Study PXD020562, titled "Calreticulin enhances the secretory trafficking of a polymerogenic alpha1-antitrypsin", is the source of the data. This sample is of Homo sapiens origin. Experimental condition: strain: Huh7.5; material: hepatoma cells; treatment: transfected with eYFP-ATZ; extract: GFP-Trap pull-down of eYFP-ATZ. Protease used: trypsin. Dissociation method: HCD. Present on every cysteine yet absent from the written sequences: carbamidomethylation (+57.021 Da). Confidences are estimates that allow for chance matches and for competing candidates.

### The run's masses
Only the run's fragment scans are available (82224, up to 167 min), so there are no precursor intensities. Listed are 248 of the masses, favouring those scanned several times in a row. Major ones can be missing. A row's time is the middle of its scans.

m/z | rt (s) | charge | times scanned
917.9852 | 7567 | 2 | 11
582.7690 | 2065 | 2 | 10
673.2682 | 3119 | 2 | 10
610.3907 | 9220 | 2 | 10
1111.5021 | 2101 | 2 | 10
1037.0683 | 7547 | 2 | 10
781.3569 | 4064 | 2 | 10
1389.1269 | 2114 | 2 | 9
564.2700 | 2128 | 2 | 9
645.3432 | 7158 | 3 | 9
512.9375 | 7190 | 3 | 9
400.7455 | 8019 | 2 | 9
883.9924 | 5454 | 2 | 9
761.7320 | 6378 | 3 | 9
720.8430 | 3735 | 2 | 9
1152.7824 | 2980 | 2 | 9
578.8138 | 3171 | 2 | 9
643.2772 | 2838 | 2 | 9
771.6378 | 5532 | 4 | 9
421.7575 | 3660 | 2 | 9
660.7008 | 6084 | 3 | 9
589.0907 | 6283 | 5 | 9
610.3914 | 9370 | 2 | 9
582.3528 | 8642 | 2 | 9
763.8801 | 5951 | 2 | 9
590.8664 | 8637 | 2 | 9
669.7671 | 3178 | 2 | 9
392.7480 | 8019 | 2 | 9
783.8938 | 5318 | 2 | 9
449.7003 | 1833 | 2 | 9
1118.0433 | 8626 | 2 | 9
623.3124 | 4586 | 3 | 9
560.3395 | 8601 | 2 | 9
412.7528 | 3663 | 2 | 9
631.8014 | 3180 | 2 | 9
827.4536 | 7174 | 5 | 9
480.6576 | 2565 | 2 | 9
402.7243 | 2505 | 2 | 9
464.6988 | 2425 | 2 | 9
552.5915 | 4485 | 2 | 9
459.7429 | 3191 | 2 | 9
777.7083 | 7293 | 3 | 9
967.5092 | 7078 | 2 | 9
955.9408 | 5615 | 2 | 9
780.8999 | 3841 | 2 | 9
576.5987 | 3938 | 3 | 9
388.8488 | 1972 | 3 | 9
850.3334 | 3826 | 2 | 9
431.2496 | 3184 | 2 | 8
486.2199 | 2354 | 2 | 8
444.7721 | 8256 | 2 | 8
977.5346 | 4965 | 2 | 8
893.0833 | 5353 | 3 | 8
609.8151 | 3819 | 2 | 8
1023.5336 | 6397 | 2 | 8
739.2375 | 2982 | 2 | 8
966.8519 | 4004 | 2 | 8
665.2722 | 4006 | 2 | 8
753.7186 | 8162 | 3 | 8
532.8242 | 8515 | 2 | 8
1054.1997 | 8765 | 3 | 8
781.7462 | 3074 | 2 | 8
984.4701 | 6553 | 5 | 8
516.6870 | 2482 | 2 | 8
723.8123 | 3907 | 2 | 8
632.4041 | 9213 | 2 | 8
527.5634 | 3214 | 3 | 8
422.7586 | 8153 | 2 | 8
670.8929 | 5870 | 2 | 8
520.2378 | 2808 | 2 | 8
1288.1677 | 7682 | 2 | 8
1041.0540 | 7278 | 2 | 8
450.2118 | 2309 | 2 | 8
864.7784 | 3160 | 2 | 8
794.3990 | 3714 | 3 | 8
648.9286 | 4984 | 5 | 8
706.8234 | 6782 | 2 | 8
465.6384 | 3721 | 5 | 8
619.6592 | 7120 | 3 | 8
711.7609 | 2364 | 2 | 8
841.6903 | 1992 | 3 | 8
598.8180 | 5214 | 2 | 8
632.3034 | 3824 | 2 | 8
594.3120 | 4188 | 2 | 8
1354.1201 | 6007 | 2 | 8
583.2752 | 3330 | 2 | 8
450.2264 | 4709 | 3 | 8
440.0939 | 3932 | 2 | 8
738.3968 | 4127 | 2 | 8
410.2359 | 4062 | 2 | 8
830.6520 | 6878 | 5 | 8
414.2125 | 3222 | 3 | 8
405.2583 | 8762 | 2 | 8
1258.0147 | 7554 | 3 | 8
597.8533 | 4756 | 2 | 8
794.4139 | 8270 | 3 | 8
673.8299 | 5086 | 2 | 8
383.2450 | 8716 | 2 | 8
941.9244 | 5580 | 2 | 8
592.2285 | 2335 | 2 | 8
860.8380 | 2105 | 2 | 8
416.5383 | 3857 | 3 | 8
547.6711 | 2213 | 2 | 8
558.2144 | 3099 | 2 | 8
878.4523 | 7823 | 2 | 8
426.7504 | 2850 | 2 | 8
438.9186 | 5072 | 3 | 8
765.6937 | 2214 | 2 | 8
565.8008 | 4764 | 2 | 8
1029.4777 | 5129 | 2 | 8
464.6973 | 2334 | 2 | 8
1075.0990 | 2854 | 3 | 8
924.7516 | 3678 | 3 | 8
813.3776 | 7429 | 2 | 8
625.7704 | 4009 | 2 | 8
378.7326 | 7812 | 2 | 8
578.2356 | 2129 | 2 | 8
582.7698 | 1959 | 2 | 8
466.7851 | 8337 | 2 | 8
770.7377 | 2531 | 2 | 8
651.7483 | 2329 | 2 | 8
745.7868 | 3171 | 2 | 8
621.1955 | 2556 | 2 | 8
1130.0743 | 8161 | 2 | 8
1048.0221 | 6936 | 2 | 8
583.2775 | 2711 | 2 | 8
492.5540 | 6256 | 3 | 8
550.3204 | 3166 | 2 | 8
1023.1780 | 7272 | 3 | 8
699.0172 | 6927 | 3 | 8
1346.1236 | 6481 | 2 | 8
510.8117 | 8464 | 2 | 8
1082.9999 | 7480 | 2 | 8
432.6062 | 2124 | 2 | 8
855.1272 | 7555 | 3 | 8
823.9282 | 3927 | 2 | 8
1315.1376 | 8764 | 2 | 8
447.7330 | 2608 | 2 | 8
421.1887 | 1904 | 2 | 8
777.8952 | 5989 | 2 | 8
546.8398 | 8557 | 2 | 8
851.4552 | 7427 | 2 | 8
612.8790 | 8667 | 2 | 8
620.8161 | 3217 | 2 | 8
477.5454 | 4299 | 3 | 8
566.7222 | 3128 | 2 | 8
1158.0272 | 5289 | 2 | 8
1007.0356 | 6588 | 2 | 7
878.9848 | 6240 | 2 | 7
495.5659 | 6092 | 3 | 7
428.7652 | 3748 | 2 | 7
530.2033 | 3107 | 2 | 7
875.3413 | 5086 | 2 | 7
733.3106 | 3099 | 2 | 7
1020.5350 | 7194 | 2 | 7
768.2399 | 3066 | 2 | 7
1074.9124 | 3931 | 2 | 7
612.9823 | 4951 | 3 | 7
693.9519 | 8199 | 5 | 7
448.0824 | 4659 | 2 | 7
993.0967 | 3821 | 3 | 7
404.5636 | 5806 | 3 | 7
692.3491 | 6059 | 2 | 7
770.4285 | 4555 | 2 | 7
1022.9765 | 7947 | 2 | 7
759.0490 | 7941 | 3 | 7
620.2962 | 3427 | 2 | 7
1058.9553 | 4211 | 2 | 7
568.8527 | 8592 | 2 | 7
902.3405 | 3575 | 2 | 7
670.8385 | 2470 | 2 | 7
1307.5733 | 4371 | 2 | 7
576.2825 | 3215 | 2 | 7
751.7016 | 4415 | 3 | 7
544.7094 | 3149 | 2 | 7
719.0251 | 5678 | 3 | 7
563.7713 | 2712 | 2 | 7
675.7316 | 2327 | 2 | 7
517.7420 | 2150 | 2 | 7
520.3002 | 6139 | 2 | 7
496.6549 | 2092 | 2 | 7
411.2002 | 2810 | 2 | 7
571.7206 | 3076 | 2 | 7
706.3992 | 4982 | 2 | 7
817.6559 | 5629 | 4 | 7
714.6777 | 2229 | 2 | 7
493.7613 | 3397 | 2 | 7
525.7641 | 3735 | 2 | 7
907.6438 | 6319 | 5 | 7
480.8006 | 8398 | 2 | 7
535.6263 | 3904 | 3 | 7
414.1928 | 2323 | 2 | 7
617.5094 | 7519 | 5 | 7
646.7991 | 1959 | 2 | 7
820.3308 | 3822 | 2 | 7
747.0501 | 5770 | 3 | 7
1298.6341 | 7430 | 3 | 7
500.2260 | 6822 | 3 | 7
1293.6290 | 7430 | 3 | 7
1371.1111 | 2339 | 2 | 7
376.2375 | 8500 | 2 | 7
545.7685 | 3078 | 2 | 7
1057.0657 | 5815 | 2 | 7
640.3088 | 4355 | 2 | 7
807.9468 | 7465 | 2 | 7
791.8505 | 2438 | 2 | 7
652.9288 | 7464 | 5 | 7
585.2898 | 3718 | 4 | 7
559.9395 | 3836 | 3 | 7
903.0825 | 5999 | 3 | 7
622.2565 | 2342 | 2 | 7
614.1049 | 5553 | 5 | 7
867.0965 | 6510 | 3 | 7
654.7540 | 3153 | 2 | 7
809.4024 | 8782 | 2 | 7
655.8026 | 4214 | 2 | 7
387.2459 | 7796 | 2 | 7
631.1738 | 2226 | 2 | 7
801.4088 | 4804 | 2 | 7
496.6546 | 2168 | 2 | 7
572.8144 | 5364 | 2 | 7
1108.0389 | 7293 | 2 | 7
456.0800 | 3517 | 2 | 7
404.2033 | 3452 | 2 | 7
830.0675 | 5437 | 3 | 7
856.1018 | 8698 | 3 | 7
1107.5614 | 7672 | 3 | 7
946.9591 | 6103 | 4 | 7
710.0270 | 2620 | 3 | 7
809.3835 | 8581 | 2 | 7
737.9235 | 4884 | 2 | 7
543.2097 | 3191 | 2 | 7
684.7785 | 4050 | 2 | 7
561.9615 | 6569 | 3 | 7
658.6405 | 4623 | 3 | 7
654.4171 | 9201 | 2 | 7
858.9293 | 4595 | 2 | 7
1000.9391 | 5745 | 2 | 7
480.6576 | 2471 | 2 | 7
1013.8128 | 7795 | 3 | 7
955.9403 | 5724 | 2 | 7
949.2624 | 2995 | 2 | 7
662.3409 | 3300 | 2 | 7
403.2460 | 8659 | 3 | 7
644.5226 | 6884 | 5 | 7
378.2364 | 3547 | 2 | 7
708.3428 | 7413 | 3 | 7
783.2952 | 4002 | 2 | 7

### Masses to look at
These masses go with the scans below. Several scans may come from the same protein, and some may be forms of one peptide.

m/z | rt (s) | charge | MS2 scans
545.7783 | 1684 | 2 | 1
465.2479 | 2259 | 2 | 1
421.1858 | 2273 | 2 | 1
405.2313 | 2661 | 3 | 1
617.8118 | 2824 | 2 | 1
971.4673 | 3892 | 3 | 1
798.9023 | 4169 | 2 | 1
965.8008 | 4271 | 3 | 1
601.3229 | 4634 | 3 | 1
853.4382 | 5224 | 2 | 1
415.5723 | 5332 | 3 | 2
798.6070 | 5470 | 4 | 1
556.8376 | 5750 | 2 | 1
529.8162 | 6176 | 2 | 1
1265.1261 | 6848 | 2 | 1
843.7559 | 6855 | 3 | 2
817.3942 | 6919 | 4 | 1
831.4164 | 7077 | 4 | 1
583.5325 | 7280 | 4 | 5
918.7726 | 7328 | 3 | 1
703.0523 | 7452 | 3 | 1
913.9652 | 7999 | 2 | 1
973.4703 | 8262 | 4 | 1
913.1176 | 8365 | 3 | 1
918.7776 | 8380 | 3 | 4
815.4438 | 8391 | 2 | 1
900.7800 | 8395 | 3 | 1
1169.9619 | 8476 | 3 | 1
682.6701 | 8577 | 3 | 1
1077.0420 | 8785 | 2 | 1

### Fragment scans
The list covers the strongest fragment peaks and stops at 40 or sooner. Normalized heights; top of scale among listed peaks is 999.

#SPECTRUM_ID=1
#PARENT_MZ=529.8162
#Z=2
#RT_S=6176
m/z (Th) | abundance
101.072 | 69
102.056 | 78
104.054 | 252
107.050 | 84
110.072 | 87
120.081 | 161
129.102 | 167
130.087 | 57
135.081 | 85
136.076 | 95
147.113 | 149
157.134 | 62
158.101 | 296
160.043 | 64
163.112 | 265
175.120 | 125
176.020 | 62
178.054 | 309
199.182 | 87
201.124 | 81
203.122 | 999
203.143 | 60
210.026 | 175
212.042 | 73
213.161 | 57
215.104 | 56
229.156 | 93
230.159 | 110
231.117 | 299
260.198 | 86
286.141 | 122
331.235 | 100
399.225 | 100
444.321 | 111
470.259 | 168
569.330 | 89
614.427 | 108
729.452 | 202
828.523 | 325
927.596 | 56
Fragment annotation: 147.113 (y(1)), 260.198 (y(2)), 331.235 (y(3)), 444.321 (y(4)), 614.427 (y(6)), 729.452 (y(7)), 828.523 (y(8)), 927.596 (y(9)), 231.117 (b(2)), 129.102 (y(1)-H2O), 130.087 (y(1)-NH3), 203.122 (a(2)), 213.161 (int VL), 215.104 (int VD), 286.141 (int VDA), 399.225 (int DAVL), 104.054 (imm M)
Interpretation: MVVDAVLAIK [confident, 99%]

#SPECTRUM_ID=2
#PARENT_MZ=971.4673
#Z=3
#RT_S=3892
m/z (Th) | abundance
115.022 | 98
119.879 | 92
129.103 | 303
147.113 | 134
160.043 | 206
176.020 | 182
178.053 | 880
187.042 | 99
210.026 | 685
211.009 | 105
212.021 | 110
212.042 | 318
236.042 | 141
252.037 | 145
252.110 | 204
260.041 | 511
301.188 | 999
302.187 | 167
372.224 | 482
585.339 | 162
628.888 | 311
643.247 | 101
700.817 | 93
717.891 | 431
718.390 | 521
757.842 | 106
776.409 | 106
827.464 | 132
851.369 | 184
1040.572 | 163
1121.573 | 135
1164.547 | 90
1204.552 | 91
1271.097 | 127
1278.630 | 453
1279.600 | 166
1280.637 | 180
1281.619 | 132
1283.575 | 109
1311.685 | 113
Fragment annotation: 147.113 (y(1)), 301.188 (y(3)), 372.224 (y(4)), 585.339 (y(6)), 827.464 (y(8)), 1040.572 (y(10)), 1311.685 (y(13)), 252.110 (b(2)), 129.103 (y(1)-H2O)
Interpretation: NHKEEM(ox)SQLTGQNSGDVNVEINVAPGK with an M+1 precursor [tentative, 55%]; NHKEEM(ox)SQ(deam)LTGQNSGDVNVEINVAPGK [doubtful, 10%]; NHKEEM(ox)SQLTGQ(deam)NSGDVNVEINVAPGK [doubtful, 10%]; NHKEEM(ox)SQLTGQN(deam)SGDVNVEINVAPGK [doubtful, 10%]

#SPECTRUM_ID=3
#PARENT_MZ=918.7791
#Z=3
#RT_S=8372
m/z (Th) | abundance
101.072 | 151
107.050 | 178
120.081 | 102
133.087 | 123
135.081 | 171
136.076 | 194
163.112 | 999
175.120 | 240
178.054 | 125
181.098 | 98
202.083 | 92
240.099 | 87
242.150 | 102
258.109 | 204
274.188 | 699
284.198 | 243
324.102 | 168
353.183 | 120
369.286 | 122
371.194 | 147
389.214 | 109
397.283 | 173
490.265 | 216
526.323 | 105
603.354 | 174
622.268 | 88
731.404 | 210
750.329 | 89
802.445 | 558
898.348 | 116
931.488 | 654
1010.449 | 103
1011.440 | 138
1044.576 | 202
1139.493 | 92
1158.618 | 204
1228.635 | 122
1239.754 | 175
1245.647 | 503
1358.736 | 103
Fragment annotation: 175.120 (y(1)), 274.188 (y(2)), 389.214 (y(3)), 490.265 (y(4)), 603.354 (y(5)), 731.404 (y(6)), 802.445 (y(7)), 931.488 (y(8)), 1044.576 (y(9)), 1158.618 (y(10)), 1245.647 (y(11)), 1358.736 (y(12)), 324.102 (b(2)), 622.268 (b(5)), 750.329 (b(6)), 1010.449 (b(8)), 1228.635 (y(11)-NH3), 202.083 (int SN), 240.099 (int QE-H2O), 242.150 (int QL), 258.109 (int QE), 353.183 (int IQE-H2O), 371.194 (int IQE), 101.072 (imm Q), 136.076 (imm Y)
Interpretation: YCGQLQM(ox)IQEQISNLEAQITDVR with an M+1 precursor [leaning, 70%]; YCGQLQM(ox)IQ(deam)EQISNLEAQITDVR [doubtful, 10%]; YCGQLQ(deam)M(ox)IQEQISNLEAQITDVR [doubtful, 5%]

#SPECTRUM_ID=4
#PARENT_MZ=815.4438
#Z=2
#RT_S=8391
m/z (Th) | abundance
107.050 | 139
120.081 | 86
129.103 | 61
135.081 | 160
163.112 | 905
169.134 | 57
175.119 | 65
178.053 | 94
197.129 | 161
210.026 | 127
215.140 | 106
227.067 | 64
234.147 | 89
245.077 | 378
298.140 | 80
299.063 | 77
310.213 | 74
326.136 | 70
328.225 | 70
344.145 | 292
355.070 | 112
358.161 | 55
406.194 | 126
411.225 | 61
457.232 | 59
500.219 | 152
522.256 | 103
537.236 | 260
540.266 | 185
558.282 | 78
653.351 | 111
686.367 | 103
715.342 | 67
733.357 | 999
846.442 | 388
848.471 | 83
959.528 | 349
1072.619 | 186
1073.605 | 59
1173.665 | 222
Fragment annotation: 234.147 (y(2)), 406.194 (y(4)), 537.236 (y(5)), 733.357 (y(7)), 846.442 (y(8)), 959.528 (y(9)), 1072.619 (y(10)), 1173.665 (y(11)), 245.077 (b(2)), 344.145 (b(3)), 457.232 (b(4)), 558.282 (b(5)), 129.103 (y(1)-H2O), 715.342 (y(7)-H2O), 227.067 (b(2)-H2O), 326.136 (b(3)-H2O), 540.266 (b(5)-H2O), 653.351 (b(6)-H2O), 169.134 (int PV-CO), 197.129 (int PV), 215.140 (int LT), 310.213 (int LPV), 328.225 (int LTL), 500.219 (int PVMGD)
Interpretation: EDVLTLLLPVMGDSK [confident, 99%]

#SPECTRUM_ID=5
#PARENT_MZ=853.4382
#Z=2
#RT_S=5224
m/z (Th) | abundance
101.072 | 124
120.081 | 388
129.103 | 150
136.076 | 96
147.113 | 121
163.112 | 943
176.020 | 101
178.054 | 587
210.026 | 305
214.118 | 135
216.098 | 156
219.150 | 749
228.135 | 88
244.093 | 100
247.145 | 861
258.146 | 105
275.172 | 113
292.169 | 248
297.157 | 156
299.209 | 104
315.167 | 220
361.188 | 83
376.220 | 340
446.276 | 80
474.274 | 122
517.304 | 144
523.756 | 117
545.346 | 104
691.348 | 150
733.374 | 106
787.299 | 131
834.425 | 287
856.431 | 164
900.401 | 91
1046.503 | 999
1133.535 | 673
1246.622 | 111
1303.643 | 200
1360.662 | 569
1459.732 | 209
Fragment annotation: 147.113 (y(1)), 517.304 (y(4)), 733.374 (y(6)), 834.425 (y(7)), 1046.503 (y(9)), 523.756 (y(9)++), 1133.535 (y(10)), 1246.622 (y(11)), 1303.643 (y(12)), 1360.662 (y(13)), 1459.732 (y(14)), 247.145 (b(2)), 129.103 (y(1)-H2O), 219.150 (a(2)), 214.118 (int VGG), 228.135 (int GGL), 258.146 (int GLS), 315.167 (int GGLS), 361.188 (int FVGG), 101.072 (imm Q), 120.081 (imm F)
Interpretation: VFVGGLSPDTSEEQIK [confident, 98%]

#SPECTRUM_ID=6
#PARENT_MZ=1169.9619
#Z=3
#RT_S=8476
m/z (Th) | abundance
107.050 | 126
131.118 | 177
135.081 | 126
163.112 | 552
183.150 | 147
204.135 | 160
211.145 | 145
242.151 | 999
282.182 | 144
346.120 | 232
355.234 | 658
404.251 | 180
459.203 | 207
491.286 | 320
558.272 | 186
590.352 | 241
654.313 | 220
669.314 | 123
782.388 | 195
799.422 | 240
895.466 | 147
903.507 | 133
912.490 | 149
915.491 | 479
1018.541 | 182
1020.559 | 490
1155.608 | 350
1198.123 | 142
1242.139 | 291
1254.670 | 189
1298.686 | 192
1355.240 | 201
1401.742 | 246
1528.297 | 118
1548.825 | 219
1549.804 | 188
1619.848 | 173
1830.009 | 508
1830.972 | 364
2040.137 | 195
Fragment annotation: 204.135 (y(2)), 404.251 (y(4)), 491.286 (y(5)), 590.352 (y(6)), 903.507 (y(9)), 1018.541 (y(10)), 1155.608 (y(11)), 1254.670 (y(12)), 1401.742 (y(13)), 1548.825 (y(14)), 1619.848 (y(15)), 1830.009 (y(17)), 915.491 (y(17)++), 2040.137 (y(19)), 1020.559 (y(19)++), 1242.139 (y(23)++), 1298.686 (y(24)++), 1355.240 (y(25)++), 242.151 (b(2)), 355.234 (b(3)), 799.422 (b(7)), 912.490 (b(8)), 1198.123 (y(22)-NH3++), 782.388 (b(7)-NH3), 895.466 (b(8)-NH3), 183.150 (int PL-CO), 211.145 (int PL), 282.182 (int PLA), 346.120 (int CNA), 459.203 (int CNAL)
Interpretation: LQLVCNALLAQEDPLPLAFFVHDAEIVSSLGK [confident, 99%]

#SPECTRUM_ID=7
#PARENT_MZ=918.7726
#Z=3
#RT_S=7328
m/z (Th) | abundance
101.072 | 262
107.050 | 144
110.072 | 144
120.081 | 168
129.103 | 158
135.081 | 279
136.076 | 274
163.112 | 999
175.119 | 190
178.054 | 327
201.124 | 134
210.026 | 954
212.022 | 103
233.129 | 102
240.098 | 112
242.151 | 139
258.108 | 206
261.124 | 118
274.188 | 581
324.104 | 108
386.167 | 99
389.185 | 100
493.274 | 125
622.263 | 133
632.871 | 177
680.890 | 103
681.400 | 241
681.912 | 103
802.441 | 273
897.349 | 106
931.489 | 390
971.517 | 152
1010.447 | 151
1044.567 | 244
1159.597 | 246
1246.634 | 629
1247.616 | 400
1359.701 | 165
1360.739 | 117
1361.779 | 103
Fragment annotation: 175.119 (y(1)), 274.188 (y(2)), 802.441 (y(7)), 931.489 (y(8)), 1044.567 (y(9)), 1159.597 (y(10)), 1246.634 (y(11)), 1359.701 (y(12)), 324.104 (b(2)), 622.263 (b(5)), 897.349 (b(7)), 1010.447 (b(8)), 386.167 (int QEQ), 389.185 (int LQM(ox)), 101.072 (imm Q), 136.076 (imm Y)
Interpretation: YCGQLQM(ox)IQEQISN(deam)LEAQITDVR [confident, 99%]

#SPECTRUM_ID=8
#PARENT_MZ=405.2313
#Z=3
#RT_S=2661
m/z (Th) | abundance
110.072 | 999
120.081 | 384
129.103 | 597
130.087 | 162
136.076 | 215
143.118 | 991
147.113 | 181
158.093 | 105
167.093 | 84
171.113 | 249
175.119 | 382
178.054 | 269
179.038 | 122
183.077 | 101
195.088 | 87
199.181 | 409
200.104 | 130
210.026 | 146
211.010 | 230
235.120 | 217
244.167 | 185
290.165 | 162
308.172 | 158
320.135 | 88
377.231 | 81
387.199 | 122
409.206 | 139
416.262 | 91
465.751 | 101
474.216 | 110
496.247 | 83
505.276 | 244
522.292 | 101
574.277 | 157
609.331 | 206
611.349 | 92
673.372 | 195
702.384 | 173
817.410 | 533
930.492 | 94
Fragment annotation: 147.113 (y(1)), 244.167 (y(2)), 574.277 (y(5)), 702.384 (y(6)), 817.410 (y(7)), 409.206 (y(7)++), 930.492 (y(8)), 465.751 (y(8)++), 522.292 (y(9)++), 171.113 (b(2)), 129.103 (y(1)-H2O), 130.087 (y(1)-NH3), 143.118 (a(2))
Interpretation: AVLIDKDQSPK [confident, 99%]

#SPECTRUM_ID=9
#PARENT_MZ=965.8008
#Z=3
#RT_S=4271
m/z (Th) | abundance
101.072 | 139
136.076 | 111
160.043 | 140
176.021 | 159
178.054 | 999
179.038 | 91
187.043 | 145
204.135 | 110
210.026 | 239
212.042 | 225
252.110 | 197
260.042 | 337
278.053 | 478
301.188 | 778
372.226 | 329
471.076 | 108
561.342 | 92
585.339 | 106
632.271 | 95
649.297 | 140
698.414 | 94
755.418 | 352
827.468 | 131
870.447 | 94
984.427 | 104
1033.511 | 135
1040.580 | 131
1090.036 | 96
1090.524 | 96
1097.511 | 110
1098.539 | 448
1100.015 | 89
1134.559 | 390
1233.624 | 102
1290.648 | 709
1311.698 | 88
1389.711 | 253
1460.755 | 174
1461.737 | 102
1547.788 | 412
Fragment annotation: 204.135 (y(2)), 301.188 (y(3)), 372.226 (y(4)), 585.339 (y(6)), 827.468 (y(8)), 1040.580 (y(10)), 1311.698 (y(13)), 252.110 (b(2)), 984.427 (b(8)), 1097.511 (b(9)), 101.072 (imm Q)
Interpretation: NHKEEMSQLTGQNSGDVNVEINVAPGK [fairly confident, 90%]

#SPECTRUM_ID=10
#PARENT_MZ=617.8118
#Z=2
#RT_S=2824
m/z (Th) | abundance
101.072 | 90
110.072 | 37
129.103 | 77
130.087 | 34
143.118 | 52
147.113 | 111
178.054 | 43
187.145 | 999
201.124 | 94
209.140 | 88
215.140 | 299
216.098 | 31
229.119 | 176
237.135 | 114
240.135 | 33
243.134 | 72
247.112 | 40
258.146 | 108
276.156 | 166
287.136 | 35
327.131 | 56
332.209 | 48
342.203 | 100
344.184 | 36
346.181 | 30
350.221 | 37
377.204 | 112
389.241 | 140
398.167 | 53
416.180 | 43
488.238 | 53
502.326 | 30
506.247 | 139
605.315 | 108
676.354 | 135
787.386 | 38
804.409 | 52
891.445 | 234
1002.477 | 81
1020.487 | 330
Fragment annotation: 147.113 (y(1)), 276.156 (y(2)), 377.204 (y(3)), 506.247 (y(4)), 605.315 (y(5)), 676.354 (y(6)), 804.409 (y(7)), 891.445 (y(8)), 1020.487 (y(9)), 215.140 (b(2)), 344.184 (b(3)), 129.103 (y(1)-H2O), 130.087 (y(1)-NH3), 258.146 (y(2)-H2O), 488.238 (y(4)-H2O), 787.386 (y(7)-NH3), 1002.477 (y(9)-H2O), 187.145 (a(2)), 201.124 (int VE-CO), 216.098 (int SQ), 229.119 (int VE), 243.134 (int LE), 287.136 (int SQA), 416.180 (int ESQA), 101.072 (imm Q)
Interpretation: TLESQAVETEK [confident, 99%]

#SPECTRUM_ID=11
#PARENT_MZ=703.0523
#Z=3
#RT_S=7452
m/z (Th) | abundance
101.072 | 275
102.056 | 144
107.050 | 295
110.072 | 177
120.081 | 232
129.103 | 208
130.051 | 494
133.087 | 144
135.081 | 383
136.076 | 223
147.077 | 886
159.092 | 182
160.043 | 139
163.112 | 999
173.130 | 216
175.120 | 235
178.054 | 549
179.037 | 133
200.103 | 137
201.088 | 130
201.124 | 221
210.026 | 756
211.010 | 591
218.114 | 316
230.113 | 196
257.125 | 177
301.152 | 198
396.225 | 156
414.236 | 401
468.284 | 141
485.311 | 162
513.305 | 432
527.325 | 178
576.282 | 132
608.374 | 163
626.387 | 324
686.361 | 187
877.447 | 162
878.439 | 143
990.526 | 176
Fragment annotation: none
Interpretation: no reliable match

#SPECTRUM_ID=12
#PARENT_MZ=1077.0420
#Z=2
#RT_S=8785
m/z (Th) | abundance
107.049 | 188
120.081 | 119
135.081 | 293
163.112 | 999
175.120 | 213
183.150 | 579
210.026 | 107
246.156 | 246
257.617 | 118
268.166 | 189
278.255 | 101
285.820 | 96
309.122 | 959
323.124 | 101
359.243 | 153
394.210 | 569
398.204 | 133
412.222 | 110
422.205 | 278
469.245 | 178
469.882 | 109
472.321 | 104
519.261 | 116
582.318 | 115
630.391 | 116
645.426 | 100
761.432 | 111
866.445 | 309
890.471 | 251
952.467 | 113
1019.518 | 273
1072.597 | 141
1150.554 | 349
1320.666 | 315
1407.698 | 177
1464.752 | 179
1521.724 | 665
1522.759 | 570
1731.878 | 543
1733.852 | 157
Fragment annotation: 175.120 (y(1)), 246.156 (y(2)), 359.243 (y(3)), 472.321 (y(4)), 630.391 (y(6)), 761.432 (y(7)), 890.471 (y(8)), 1019.518 (y(9)), 1150.554 (y(10)), 1320.666 (y(12)), 1407.698 (y(13)), 1521.724 (y(15)), 1731.878 (y(17)), 866.445 (y(17)++), 309.122 (b(4)), 422.205 (b(5)), 519.261 (b(6)), 394.210 (a(5)), 268.166 (int GPL), 412.222 (int PLGGS), 469.245 (int PLGGSG)
Interpretation: GN(-nh3)GPLPLGGSGLMEEMSALLAR [leaning, 70%]

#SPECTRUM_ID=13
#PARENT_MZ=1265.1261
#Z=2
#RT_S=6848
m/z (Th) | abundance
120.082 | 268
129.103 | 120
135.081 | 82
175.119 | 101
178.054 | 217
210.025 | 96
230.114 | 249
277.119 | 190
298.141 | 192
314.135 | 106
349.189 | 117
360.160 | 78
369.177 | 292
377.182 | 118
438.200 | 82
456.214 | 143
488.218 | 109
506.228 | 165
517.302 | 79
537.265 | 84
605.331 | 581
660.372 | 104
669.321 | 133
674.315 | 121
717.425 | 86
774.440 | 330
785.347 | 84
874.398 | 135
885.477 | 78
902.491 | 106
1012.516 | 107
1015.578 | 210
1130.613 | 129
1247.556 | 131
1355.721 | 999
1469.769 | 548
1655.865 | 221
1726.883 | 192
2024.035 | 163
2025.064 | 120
Fragment annotation: 517.302 (y(4)), 717.425 (y(6)), 774.440 (y(7)), 902.491 (y(8)), 1015.578 (y(9)), 1130.613 (y(10)), 1355.721 (y(12)), 1469.769 (y(13)), 1655.865 (y(15)), 1726.883 (y(16)), 2024.035 (y(19)), 1012.516 (y(19)++), 230.114 (b(3)), 377.182 (b(4)), 506.228 (b(5)), 674.315 (b(7)), 874.398 (b(9)), 129.103 (y(1)-H2O), 885.477 (y(8)-NH3), 488.218 (b(5)-H2O), 785.347 (b(8)-H2O), 349.189 (a(4)), 277.119 (int FE), 298.141 (int EPA), 369.177 (int PAEA), 120.082 (imm F)
Interpretation: TGAFEPAEASVNPQDLQGSLQELK [confident, 99%]

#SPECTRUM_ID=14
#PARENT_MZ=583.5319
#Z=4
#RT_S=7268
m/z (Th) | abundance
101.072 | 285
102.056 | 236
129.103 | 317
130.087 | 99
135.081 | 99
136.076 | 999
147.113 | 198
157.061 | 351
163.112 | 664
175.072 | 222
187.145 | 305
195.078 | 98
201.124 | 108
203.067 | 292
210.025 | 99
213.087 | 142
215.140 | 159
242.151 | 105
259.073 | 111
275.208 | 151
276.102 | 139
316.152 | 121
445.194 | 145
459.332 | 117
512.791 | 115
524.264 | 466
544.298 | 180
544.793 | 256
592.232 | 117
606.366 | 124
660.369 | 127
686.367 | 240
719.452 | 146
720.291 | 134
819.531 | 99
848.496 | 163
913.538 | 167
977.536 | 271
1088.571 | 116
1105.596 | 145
Fragment annotation: 147.113 (y(1)), 275.208 (y(2)), 459.332 (y(4)), 606.366 (y(5)), 719.452 (y(6)), 848.496 (y(7)), 977.536 (y(8)), 1105.596 (y(9)), 660.369 (y(11)++), 203.067 (b(2)), 316.152 (b(3)), 445.194 (b(4)), 592.232 (b(5)), 720.291 (b(6)), 129.103 (y(1)-H2O), 130.087 (y(1)-NH3), 913.538 (y(8)-CH4SO), 1088.571 (y(9)-NH3), 544.298 (y(9)-H2O++), 544.793 (y(9)-NH3++), 175.072 (a(2)), 187.145 (int TL-CO), 215.140 (int TL), 242.151 (int LQ), 276.102 (int M(ox)Q), 101.072 (imm Q), 102.056 (imm E), 136.076 (imm Y)
Interpretation: SDLEM(ox)QYETLQEELM(ox)ALKK [confident, 99%]

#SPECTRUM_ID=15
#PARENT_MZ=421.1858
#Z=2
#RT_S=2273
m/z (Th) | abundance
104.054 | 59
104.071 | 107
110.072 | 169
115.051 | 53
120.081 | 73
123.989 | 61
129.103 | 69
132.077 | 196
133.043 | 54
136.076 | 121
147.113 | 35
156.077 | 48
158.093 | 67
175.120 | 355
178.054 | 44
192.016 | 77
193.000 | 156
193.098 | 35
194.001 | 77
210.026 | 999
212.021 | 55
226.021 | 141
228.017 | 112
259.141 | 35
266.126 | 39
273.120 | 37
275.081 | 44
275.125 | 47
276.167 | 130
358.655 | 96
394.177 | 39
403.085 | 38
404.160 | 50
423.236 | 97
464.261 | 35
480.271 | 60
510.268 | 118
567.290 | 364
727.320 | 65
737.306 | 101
Fragment annotation: 175.120 (y(1)), 276.167 (y(2)), 423.236 (y(3)), 510.268 (y(4)), 567.290 (y(5)), 727.320 (y(6)), 275.081 (b(2)), 158.093 (y(1)-NH3), 259.141 (y(2)-NH3), 120.081 (imm F), 133.043 (imm C(cam))
Interpretation: NCGSFTR [confident, 99%]

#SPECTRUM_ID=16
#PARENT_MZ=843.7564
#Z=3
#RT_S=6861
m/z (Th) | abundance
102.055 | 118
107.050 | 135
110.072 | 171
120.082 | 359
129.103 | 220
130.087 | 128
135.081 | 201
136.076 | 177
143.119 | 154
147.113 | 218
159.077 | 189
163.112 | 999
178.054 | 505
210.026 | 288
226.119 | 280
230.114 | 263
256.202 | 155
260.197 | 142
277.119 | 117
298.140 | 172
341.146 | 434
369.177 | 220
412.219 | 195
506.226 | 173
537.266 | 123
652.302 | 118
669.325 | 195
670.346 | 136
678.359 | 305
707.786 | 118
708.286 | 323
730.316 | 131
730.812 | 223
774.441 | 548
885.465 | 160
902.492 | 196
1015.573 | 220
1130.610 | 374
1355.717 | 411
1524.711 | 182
Same neutral mass as scan 13, at another charge and at about the same time. Recurring here: that scan's b(3), b(5), y(7), y(8), y(9), y(10) and y(12).
Fragment annotation: 147.113 (y(1)), 260.197 (y(2)), 774.441 (y(7)), 902.492 (y(8)), 1015.573 (y(9)), 1130.610 (y(10)), 1355.717 (y(12)), 678.359 (y(12)++), 159.077 (b(2)), 230.114 (b(3)), 506.226 (b(5)), 129.103 (y(1)-H2O), 130.087 (y(1)-NH3), 885.465 (y(8)-NH3), 298.140 (int EPA), 341.146 (int PQD), 369.177 (int PAEA), 102.055 (imm E), 120.082 (imm F)
Interpretation: TGAFEPAEASVNPQDLQGSLQELK [fairly confident, 90%]

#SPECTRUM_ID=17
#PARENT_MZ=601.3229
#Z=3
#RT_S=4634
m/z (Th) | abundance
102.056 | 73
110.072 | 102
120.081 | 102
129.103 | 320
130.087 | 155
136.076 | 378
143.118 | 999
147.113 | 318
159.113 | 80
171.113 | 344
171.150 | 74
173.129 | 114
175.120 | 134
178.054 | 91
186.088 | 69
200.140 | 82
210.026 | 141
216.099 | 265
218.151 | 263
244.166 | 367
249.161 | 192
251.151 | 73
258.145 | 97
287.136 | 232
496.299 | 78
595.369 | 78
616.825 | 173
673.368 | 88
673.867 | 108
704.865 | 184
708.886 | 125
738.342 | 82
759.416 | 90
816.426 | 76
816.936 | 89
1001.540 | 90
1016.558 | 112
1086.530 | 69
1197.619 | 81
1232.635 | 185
Fragment annotation: 147.113 (y(1)), 218.151 (y(2)), 1016.558 (y(9)), 1232.635 (y(11)), 616.825 (y(11)++), 673.368 (y(12)++), 708.886 (y(13)++), 816.426 (y(15)++), 171.113 (b(2)), 129.103 (y(1)-H2O), 130.087 (y(1)-NH3), 200.140 (y(2)-H2O), 143.118 (a(2)), 244.166 (a(3)), 186.088 (int NA), 216.099 (int TN), 258.145 (int KE), 287.136 (int TNA), 102.056 (imm E), 673.867 (y(12)++ isotope)
Interpretation: GITNALSEEDKEALIAK [fairly confident, 90%]

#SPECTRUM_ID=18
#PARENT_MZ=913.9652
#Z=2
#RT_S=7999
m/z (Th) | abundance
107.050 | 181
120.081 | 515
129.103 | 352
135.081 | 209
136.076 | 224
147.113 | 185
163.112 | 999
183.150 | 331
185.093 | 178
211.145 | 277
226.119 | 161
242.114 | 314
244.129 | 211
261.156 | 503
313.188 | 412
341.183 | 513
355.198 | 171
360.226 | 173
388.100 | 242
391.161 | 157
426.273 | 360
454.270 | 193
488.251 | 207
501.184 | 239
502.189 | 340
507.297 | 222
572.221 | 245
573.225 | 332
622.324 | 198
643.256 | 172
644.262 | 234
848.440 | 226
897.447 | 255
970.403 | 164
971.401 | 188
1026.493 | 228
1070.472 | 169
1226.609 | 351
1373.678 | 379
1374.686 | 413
Fragment annotation: 147.113 (y(1)), 261.156 (y(2)), 360.226 (y(3)), 507.297 (y(4)), 622.324 (y(5)), 897.447 (y(7)), 1026.493 (y(8)), 1226.609 (y(10)), 1373.678 (y(11)), 211.145 (b(2)), 355.198 (b(4)), 454.270 (b(5)), 129.103 (y(1)-H2O), 244.129 (y(2)-NH3), 183.150 (a(2)), 426.273 (a(5)), 242.114 (int PSG), 341.183 (int PSGV), 391.161 (int FQD), 488.251 (int PSGVF), 120.081 (imm F), 1374.686 (y(11) isotope)
Interpretation: LPSGVFSLEFQDFVNK [fairly confident, 90%]

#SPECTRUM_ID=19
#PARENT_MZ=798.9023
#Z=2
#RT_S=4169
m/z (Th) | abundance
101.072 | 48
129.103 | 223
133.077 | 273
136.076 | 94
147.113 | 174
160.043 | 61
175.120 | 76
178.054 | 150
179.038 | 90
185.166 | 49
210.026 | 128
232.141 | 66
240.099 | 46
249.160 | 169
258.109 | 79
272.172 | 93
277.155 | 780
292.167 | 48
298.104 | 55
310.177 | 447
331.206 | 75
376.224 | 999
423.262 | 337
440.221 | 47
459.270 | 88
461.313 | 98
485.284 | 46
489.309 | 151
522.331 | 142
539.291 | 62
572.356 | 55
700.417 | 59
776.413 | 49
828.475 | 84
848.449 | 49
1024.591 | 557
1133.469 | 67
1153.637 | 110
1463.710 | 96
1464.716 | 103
Fragment annotation: 175.120 (y(1)), 232.141 (y(2)), 331.206 (y(3)), 459.270 (y(5)), 572.356 (y(6)), 700.417 (y(7)), 828.475 (y(8)), 1024.591 (y(10)), 1153.637 (y(11)), 298.104 (b(3)-H2O), 101.072 (imm Q)
Interpretation: EGEQEPVQQLGAVGR [confident, 99%]

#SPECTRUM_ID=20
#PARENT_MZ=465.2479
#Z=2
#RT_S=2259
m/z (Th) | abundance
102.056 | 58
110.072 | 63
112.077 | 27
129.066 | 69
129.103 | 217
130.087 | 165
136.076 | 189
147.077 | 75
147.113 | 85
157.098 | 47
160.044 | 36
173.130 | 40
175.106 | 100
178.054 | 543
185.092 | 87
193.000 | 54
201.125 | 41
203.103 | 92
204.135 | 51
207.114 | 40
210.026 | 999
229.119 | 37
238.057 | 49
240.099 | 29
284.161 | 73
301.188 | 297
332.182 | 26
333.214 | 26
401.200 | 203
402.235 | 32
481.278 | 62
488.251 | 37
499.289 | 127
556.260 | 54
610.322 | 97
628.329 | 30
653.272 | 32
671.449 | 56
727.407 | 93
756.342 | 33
Fragment annotation: 147.113 (y(1)), 204.135 (y(2)), 301.188 (y(3)), 402.235 (y(4)), 499.289 (y(5)), 628.329 (y(6)), 727.407 (y(7)), 203.103 (b(2)), 129.103 (y(1)-H2O), 130.087 (y(1)-NH3), 481.278 (y(5)-H2O), 610.322 (y(6)-H2O), 185.092 (b(2)-H2O), 284.161 (b(3)-H2O), 175.106 (a(2)), 102.056 (imm E)
Interpretation: TTVEPTPGK [fairly confident, 90%]

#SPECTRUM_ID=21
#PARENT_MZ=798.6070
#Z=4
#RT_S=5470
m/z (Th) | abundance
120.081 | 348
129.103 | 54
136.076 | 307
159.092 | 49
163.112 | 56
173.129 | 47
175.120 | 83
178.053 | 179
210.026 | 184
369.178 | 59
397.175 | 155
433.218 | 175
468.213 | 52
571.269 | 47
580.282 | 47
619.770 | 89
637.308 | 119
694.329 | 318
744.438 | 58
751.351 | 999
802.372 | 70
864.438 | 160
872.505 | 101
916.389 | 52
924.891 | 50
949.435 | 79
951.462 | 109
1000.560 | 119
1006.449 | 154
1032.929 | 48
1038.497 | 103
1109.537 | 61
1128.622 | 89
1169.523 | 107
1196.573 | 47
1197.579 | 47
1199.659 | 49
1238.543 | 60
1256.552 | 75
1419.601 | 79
Fragment annotation: 175.120 (y(1)), 433.218 (y(5)), 580.282 (y(6)), 637.308 (y(7)), 694.329 (y(8)), 751.351 (y(9)), 864.438 (y(10)), 951.462 (y(11)), 1038.497 (y(12)), 1109.537 (y(13)), 1196.573 (y(14)), 802.372 (b(9)), 949.435 (b(10)), 1006.449 (b(11)), 1169.523 (b(12)), 1256.552 (b(13)), 1419.601 (b(14)), 924.891 (b(21)++), 1238.543 (b(13)-H2O), 619.770 (b(13)-H2O++), 916.389 (b(21)-NH3++), 1032.929 (b(23)-H2O++), 120.081 (imm F), 136.076 (imm Y), 1197.579 (y(14) isotope)
Interpretation: VCGR(me)GGGGSFGYSYGGGSGGGFSASSLGGGFGGGSR [leaning, 80%]

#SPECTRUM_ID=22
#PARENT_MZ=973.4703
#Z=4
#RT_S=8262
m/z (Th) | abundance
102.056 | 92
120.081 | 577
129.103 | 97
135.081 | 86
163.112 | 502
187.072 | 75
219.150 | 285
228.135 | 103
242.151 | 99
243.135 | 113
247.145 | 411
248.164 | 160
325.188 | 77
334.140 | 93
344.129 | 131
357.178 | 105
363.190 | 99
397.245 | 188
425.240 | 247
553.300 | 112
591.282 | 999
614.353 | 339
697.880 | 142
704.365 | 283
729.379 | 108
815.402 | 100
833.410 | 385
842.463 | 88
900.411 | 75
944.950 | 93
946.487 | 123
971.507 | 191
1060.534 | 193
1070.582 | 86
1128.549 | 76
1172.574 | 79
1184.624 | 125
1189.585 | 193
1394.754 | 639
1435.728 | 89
Fragment annotation: 248.164 (y(2)), 363.190 (y(3)), 591.282 (y(5)), 704.365 (y(6)), 833.410 (y(7)), 946.487 (y(8)), 815.402 (y(21)+++), 247.145 (b(2)), 1060.534 (b(11)), 1189.585 (b(12)), 129.103 (y(1)-H2O), 1172.574 (y(10)-NH3), 219.150 (a(2)), 187.072 (int GE), 228.135 (int NI), 242.151 (int QI), 243.135 (int EI), 334.140 (int FGE), 344.129 (int PMD), 357.178 (int IEN), 102.056 (imm E), 120.081 (imm F)
Interpretation: VFVGGLSPDTSEEQIKEYFGAFGEIENIELPMDTK with an M+1 precursor [tentative, 45%]; VFVGGLSPDTSEEQ(deam)IKEYFGAFGEIENIELPMDTK [doubtful, 30%]
The extra dalton could be deamidation or an isotope peak.

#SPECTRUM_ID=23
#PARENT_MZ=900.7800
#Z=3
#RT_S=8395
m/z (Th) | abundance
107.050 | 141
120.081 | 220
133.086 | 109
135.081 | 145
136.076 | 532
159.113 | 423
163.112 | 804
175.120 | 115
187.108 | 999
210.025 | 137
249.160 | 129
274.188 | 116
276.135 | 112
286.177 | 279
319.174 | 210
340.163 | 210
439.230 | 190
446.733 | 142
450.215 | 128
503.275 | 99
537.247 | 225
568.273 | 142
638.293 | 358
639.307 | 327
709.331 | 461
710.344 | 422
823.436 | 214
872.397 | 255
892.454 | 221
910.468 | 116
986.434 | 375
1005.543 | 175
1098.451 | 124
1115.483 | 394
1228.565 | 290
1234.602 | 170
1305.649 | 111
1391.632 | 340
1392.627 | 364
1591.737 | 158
Fragment annotation: 175.120 (y(1)), 319.174 (y(3)), 450.215 (y(4)), 537.247 (y(5)), 638.293 (y(6)), 709.331 (y(7)), 872.397 (y(8)), 986.434 (y(9)), 1115.483 (y(10)), 1228.565 (y(11)), 1391.632 (y(12)), 1591.737 (y(14)), 187.108 (b(2)), 286.177 (b(3)), 1098.451 (y(10)-NH3), 159.113 (a(2)), 340.163 (int PGGGA), 439.230 (int PGGGAV), 136.076 (imm Y), 1392.627 (y(12) isotope)
Interpretation: SVVPGGGAVEAALSIYLENYATSMGSR with an M+1 precursor [leaning, 75%]

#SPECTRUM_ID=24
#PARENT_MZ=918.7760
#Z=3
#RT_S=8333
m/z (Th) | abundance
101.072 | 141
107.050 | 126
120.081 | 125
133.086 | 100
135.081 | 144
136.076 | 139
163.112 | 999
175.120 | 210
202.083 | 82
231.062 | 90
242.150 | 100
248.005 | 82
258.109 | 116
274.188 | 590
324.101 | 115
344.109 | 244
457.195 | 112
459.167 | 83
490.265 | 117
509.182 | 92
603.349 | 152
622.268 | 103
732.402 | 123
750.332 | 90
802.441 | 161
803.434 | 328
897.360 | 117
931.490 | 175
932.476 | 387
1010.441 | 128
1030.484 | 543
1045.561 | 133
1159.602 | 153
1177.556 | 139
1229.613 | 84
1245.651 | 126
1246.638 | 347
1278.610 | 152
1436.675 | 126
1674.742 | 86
The same precursor as scan 7, but 17 min later. A modification may sit on another residue here, which would move the fragments between the two sites. Recurring here: scan 7's b(2), b(5), b(7), b(8), y(1), y(2), y(10) and y(11).
Fragment annotation: 175.120 (y(1)), 274.188 (y(2)), 490.265 (y(4)), 603.349 (y(5)), 732.402 (y(6)), 803.434 (y(7)), 932.476 (y(8)), 1045.561 (y(9)), 1159.602 (y(10)), 1246.638 (y(11)), 324.101 (b(2)), 509.182 (b(4)), 622.268 (b(5)), 750.332 (b(6)), 897.360 (b(7)), 1010.441 (b(8)), 1229.613 (y(11)-NH3), 202.083 (int SN), 242.150 (int QL), 258.109 (int QE), 101.072 (imm Q), 136.076 (imm Y)
Interpretation: YCGQLQM(ox)IQEQISNLEAQ(deam)ITDVR [confident, 98%]

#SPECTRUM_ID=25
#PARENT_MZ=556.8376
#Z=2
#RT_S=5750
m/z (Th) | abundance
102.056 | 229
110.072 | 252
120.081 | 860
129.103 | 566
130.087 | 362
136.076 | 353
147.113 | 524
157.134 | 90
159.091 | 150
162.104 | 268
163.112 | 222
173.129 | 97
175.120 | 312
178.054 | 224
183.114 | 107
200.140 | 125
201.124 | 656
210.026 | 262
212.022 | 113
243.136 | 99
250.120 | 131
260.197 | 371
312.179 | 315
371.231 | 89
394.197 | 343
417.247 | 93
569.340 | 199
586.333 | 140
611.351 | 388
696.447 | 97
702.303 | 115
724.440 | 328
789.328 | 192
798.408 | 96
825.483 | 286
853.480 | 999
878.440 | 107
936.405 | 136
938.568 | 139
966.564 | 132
Fragment annotation: 147.113 (y(1)), 260.197 (y(2)), 200.140 (b(2)), 611.351 (b(6)), 724.440 (b(7)), 853.480 (b(8)), 966.564 (b(9)), 129.103 (y(1)-H2O), 130.087 (y(1)-NH3), 371.231 (y(3)-H2O), 183.114 (b(2)-NH3), 696.447 (a(7)), 825.483 (a(8)), 938.568 (a(9)), 102.056 (imm E)
Interpretation: KAVPQSLELK [confident, 99%]

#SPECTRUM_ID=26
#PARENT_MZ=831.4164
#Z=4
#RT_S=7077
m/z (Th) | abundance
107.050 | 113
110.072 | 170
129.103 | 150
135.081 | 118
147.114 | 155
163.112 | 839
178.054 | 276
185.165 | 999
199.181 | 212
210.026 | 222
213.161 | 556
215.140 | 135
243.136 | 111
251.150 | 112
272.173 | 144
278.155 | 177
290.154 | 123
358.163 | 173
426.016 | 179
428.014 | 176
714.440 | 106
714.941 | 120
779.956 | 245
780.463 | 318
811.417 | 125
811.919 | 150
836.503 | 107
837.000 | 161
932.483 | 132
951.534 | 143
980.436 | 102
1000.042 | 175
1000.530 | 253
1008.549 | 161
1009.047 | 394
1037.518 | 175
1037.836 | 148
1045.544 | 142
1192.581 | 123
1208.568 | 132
Fragment annotation: 147.114 (y(1)), 278.155 (y(2)), 1208.568 (y(10)), 213.161 (b(2)), 129.103 (y(1)-H2O), 185.165 (a(2)), 358.163 (int LED), 110.072 (imm H)
Interpretation: VILEDVAMLHIKPDQFTYTSDHFETIMK with an M+1 precursor [tentative, 55%]

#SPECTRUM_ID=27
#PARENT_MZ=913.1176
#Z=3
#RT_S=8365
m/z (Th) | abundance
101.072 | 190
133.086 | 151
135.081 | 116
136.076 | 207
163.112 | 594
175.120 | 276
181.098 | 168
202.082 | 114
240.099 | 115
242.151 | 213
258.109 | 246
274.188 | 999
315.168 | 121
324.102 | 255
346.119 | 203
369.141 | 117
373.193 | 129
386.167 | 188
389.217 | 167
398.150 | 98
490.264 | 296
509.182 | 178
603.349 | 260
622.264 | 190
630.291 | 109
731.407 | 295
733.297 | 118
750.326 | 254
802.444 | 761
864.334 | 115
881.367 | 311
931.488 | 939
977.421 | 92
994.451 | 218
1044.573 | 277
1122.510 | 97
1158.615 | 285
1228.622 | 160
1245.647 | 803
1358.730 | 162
Against scan 7, the neutral mass is about 16.97 Da lighter. Shared peaks include scan 7's b(2), b(5), y(1), y(2), y(7), y(8) and y(9).
Fragment annotation: 175.120 (y(1)), 274.188 (y(2)), 389.217 (y(3)), 490.264 (y(4)), 603.349 (y(5)), 731.407 (y(6)), 802.444 (y(7)), 931.488 (y(8)), 1044.573 (y(9)), 1158.615 (y(10)), 1245.647 (y(11)), 1358.730 (y(12)), 324.102 (b(2)), 509.182 (b(4)), 622.264 (b(5)), 750.326 (b(6)), 881.367 (b(7)), 994.451 (b(8)), 1122.510 (b(9)), 1228.622 (y(11)-NH3), 733.297 (b(6)-NH3), 864.334 (b(7)-NH3), 977.421 (b(8)-NH3), 202.082 (int SN), 240.099 (int QE-H2O), 242.151 (int QL), 258.109 (int QE), 315.168 (int ISN), 346.119 (int CGQ), 373.193 (int LQM), 386.167 (int QEQ), 101.072 (imm Q), 136.076 (imm Y)
Interpretation: YCGQLQMIQEQISNLEAQITDVR [confident, 99%]

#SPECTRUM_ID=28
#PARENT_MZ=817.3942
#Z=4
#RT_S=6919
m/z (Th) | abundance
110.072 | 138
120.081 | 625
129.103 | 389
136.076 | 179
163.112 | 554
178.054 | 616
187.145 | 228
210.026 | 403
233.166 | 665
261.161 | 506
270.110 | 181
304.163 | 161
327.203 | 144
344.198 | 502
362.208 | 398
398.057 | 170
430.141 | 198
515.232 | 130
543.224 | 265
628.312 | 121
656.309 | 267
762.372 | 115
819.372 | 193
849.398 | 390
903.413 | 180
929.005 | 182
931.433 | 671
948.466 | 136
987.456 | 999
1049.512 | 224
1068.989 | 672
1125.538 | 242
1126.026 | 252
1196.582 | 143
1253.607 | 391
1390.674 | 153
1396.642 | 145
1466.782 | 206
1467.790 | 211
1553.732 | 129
Fragment annotation: 304.163 (y(2)), 762.372 (y(6)), 849.398 (y(7)), 948.466 (y(8)), 1049.512 (y(9)), 1196.582 (y(10)), 1253.607 (y(11)), 1390.674 (y(12)), 1553.732 (y(13)), 903.413 (y(15)++), 987.456 (y(17)++), 1068.989 (y(18)++), 1125.538 (y(19)++), 1396.642 (y(24)++), 931.433 (y(24)+++), 261.161 (b(2)), 362.208 (b(3)), 344.198 (b(3)-H2O), 233.166 (a(2)), 270.110 (int PGD), 430.141 (int PGDC), 543.224 (int PGDCL), 656.309 (int PGDCLI), 110.072 (imm H), 120.081 (imm F), 136.076 (imm Y)
Interpretation: IFTLPGDCLIYPAHDYHGFTVSTVEEER [confident, 99%]

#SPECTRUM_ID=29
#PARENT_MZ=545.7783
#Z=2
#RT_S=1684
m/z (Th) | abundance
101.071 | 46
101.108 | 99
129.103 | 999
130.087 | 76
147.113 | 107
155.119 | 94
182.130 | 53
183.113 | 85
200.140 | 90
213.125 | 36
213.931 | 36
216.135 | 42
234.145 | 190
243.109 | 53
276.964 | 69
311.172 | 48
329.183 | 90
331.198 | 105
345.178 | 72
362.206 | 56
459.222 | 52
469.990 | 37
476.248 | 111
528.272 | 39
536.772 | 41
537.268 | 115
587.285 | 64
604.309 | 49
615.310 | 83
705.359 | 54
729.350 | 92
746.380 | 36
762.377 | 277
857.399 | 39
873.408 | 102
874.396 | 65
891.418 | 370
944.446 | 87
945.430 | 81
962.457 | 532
Fragment annotation: 147.113 (y(1)), 234.145 (y(2)), 362.206 (y(3)), 476.248 (y(4)), 604.309 (y(5)), 705.359 (y(6)), 762.377 (y(7)), 891.418 (y(8)), 962.457 (y(9)), 200.140 (b(2)), 329.183 (b(3)), 615.310 (b(6)), 729.350 (b(7)), 944.446 (b(9)), 129.103 (y(1)-H2O), 130.087 (y(1)-NH3), 216.135 (y(2)-H2O), 345.178 (y(3)-NH3), 459.222 (y(4)-NH3), 587.285 (y(5)-NH3), 873.408 (y(8)-H2O), 874.396 (y(8)-NH3), 945.430 (y(9)-NH3), 182.130 (b(2)-H2O), 183.113 (b(2)-NH3), 311.172 (b(3)-H2O), 101.108 (a(1)), 536.772 (prec-H2O++), 537.268 (prec-NH3++), 243.109 (int QN), 101.071 (imm Q)
Interpretation: KAEGTQNQSK [confident, 99%]

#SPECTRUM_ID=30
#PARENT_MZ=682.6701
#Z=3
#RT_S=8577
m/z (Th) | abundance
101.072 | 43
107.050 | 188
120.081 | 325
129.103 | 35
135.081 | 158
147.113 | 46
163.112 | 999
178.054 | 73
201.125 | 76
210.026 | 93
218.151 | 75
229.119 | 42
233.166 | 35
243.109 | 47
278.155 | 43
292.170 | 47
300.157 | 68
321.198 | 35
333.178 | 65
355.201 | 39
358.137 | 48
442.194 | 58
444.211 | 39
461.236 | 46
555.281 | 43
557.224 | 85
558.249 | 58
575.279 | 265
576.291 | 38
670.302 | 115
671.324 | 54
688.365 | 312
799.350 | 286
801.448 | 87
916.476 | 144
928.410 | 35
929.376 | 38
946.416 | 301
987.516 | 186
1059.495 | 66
Fragment annotation: 147.113 (y(1)), 218.151 (y(2)), 333.178 (y(3)), 461.236 (y(4)), 575.279 (y(5)), 688.365 (y(6)), 801.448 (y(7)), 916.476 (y(8)), 987.516 (y(9)), 557.224 (b(5)), 670.302 (b(6)), 799.350 (b(7)), 946.416 (b(8)), 1059.495 (b(9)), 129.103 (y(1)-H2O), 201.125 (y(2)-NH3), 444.211 (y(4)-NH3), 558.249 (y(5)-NH3), 928.410 (b(8)-H2O), 229.119 (int DI), 243.109 (int NQ), 300.157 (int IAD), 358.137 (int NQD), 442.194 (int PSQE), 555.281 (int PSQEL), 101.072 (imm Q), 120.081 (imm F)
Interpretation: DPSQELEFIADILNQDAK [confident, 99%]

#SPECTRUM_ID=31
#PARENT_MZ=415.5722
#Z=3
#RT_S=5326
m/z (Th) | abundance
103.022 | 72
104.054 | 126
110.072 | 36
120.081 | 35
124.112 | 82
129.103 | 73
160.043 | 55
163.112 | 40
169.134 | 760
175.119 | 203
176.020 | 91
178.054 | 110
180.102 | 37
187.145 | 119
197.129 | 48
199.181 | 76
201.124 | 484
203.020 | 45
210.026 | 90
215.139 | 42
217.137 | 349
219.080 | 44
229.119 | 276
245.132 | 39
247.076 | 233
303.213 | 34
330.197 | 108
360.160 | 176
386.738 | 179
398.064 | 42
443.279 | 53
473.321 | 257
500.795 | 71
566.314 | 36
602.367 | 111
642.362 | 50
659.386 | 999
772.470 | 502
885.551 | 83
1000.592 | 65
Fragment annotation: 175.119 (y(1)), 303.213 (y(2)), 473.321 (y(4)), 602.367 (y(5)), 659.386 (y(6)), 330.197 (y(6)++), 772.470 (y(7)), 386.738 (y(7)++), 885.551 (y(8)), 443.279 (y(8)++), 500.795 (y(9)++), 566.314 (y(10)++), 245.132 (b(2)), 360.160 (b(3)), 642.362 (y(6)-NH3), 217.137 (a(2)), 201.124 (int DL-CO), 219.080 (int MD-CO), 229.119 (int DL), 247.076 (int MD), 104.054 (imm M)
Interpretation: LMDLLGEGLKR [confident, 99%]

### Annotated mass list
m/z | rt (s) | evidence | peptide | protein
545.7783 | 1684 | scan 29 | KAEGTQNQSK | RRBP1
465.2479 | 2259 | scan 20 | TTVEPTPGK | EML4
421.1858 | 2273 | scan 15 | NCGSFTR | ACLY
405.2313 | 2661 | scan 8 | AVLIDKDQSPK | HIBCH
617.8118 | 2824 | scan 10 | TLESQAVETEK | NLE1
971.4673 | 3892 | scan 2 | NHKEEM(ox)SQLTGQNSGDVNVEINVAPGK with an M+1 precursor (modification uncertain) | KRT9 (or a close relative), a contaminant
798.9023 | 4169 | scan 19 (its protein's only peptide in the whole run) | EGEQEPVQQLGAVGR | IGSF1 (rests on one peptide)
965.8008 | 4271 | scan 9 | NHKEEMSQLTGQNSGDVNVEINVAPGK | KRT9 (or a close relative), a contaminant
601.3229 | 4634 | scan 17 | GITNALSEEDKEALIAK | EPRS1
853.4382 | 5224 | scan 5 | VFVGGLSPDTSEEQIK | HNRNPDL
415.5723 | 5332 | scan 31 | LMDLLGEGLKR | RARS1
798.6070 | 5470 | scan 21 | VCGR(me)GGGGSFGYSYGGGSGGGFSASSLGGGFGGGSR (uncertain) | KRT9 (or a close relative), a contaminant, if the peptide is right
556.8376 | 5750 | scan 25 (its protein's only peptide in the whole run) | KAVPQSLELK | FAM149B1 (rests on one peptide)
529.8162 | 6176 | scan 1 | MVVDAVLAIK | TCP1
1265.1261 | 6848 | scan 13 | TGAFEPAEASVNPQDLQGSLQELK | NLE1
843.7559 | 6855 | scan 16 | TGAFEPAEASVNPQDLQGSLQELK | NLE1
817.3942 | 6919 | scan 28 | IFTLPGDCLIYPAHDYHGFTVSTVEEER | ETHE1
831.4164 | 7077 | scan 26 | VILEDVAMLHIKPDQFTYTSDHFETIMK with an M+1 precursor (uncertain) | EPRS1, if the peptide is right
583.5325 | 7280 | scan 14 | SDLEM(ox)QYETLQEELM(ox)ALKK | KRT9 (or a close relative), a contaminant
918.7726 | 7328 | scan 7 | YCGQLQM(ox)IQEQISN(deam)LEAQITDVR | KRT9 (or a close relative), a contaminant
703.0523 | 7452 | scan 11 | no label | -
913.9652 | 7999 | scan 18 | LPSGVFSLEFQDFVNK | MAP2K1
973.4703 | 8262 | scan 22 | VFVGGLSPDTSEEQIKEYFGAFGEIENIELPMDTK with an M+1 precursor (only a guess) | HNRNPDL, if the peptide is right
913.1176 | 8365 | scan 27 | YCGQLQMIQEQISNLEAQITDVR | KRT9 (or a close relative), a contaminant
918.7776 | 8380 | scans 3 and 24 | YCGQLQM(ox)IQEQISNLEAQ(deam)ITDVR | KRT9 (or a close relative), a contaminant
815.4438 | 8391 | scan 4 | EDVLTLLLPVMGDSK | PSMD2
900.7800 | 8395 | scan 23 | SVVPGGGAVEAALSIYLENYATSMGSR with an M+1 precursor (uncertain) | TCP1, if the peptide is right
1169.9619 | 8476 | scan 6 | LQLVCNALLAQEDPLPLAFFVHDAEIVSSLGK | NLE1
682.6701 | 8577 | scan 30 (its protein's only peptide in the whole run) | DPSQELEFIADILNQDAK | FNTA (rests on one peptide)
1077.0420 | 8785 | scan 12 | GN(-nh3)GPLPLGGSGLMEEMSALLAR (uncertain) | ENAH, if the peptide is right

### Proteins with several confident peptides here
- Scans 2, 3, 7, 9, 14, 24 and 27: 3 peptides of Keratin, type I cytoskeletal 9 (KRT9, P35527), a common contaminant. These scans cover residues 272-317 and 405-427 of its 623 residues. Scan 21 may belong here too.
- Scans 6, 10, 13 and 16: 3 peptides of Notchless protein homolog 1 (NLE1, Q9NVX2). These scans cover residues 44-86 and 303-326 of its 485 residues.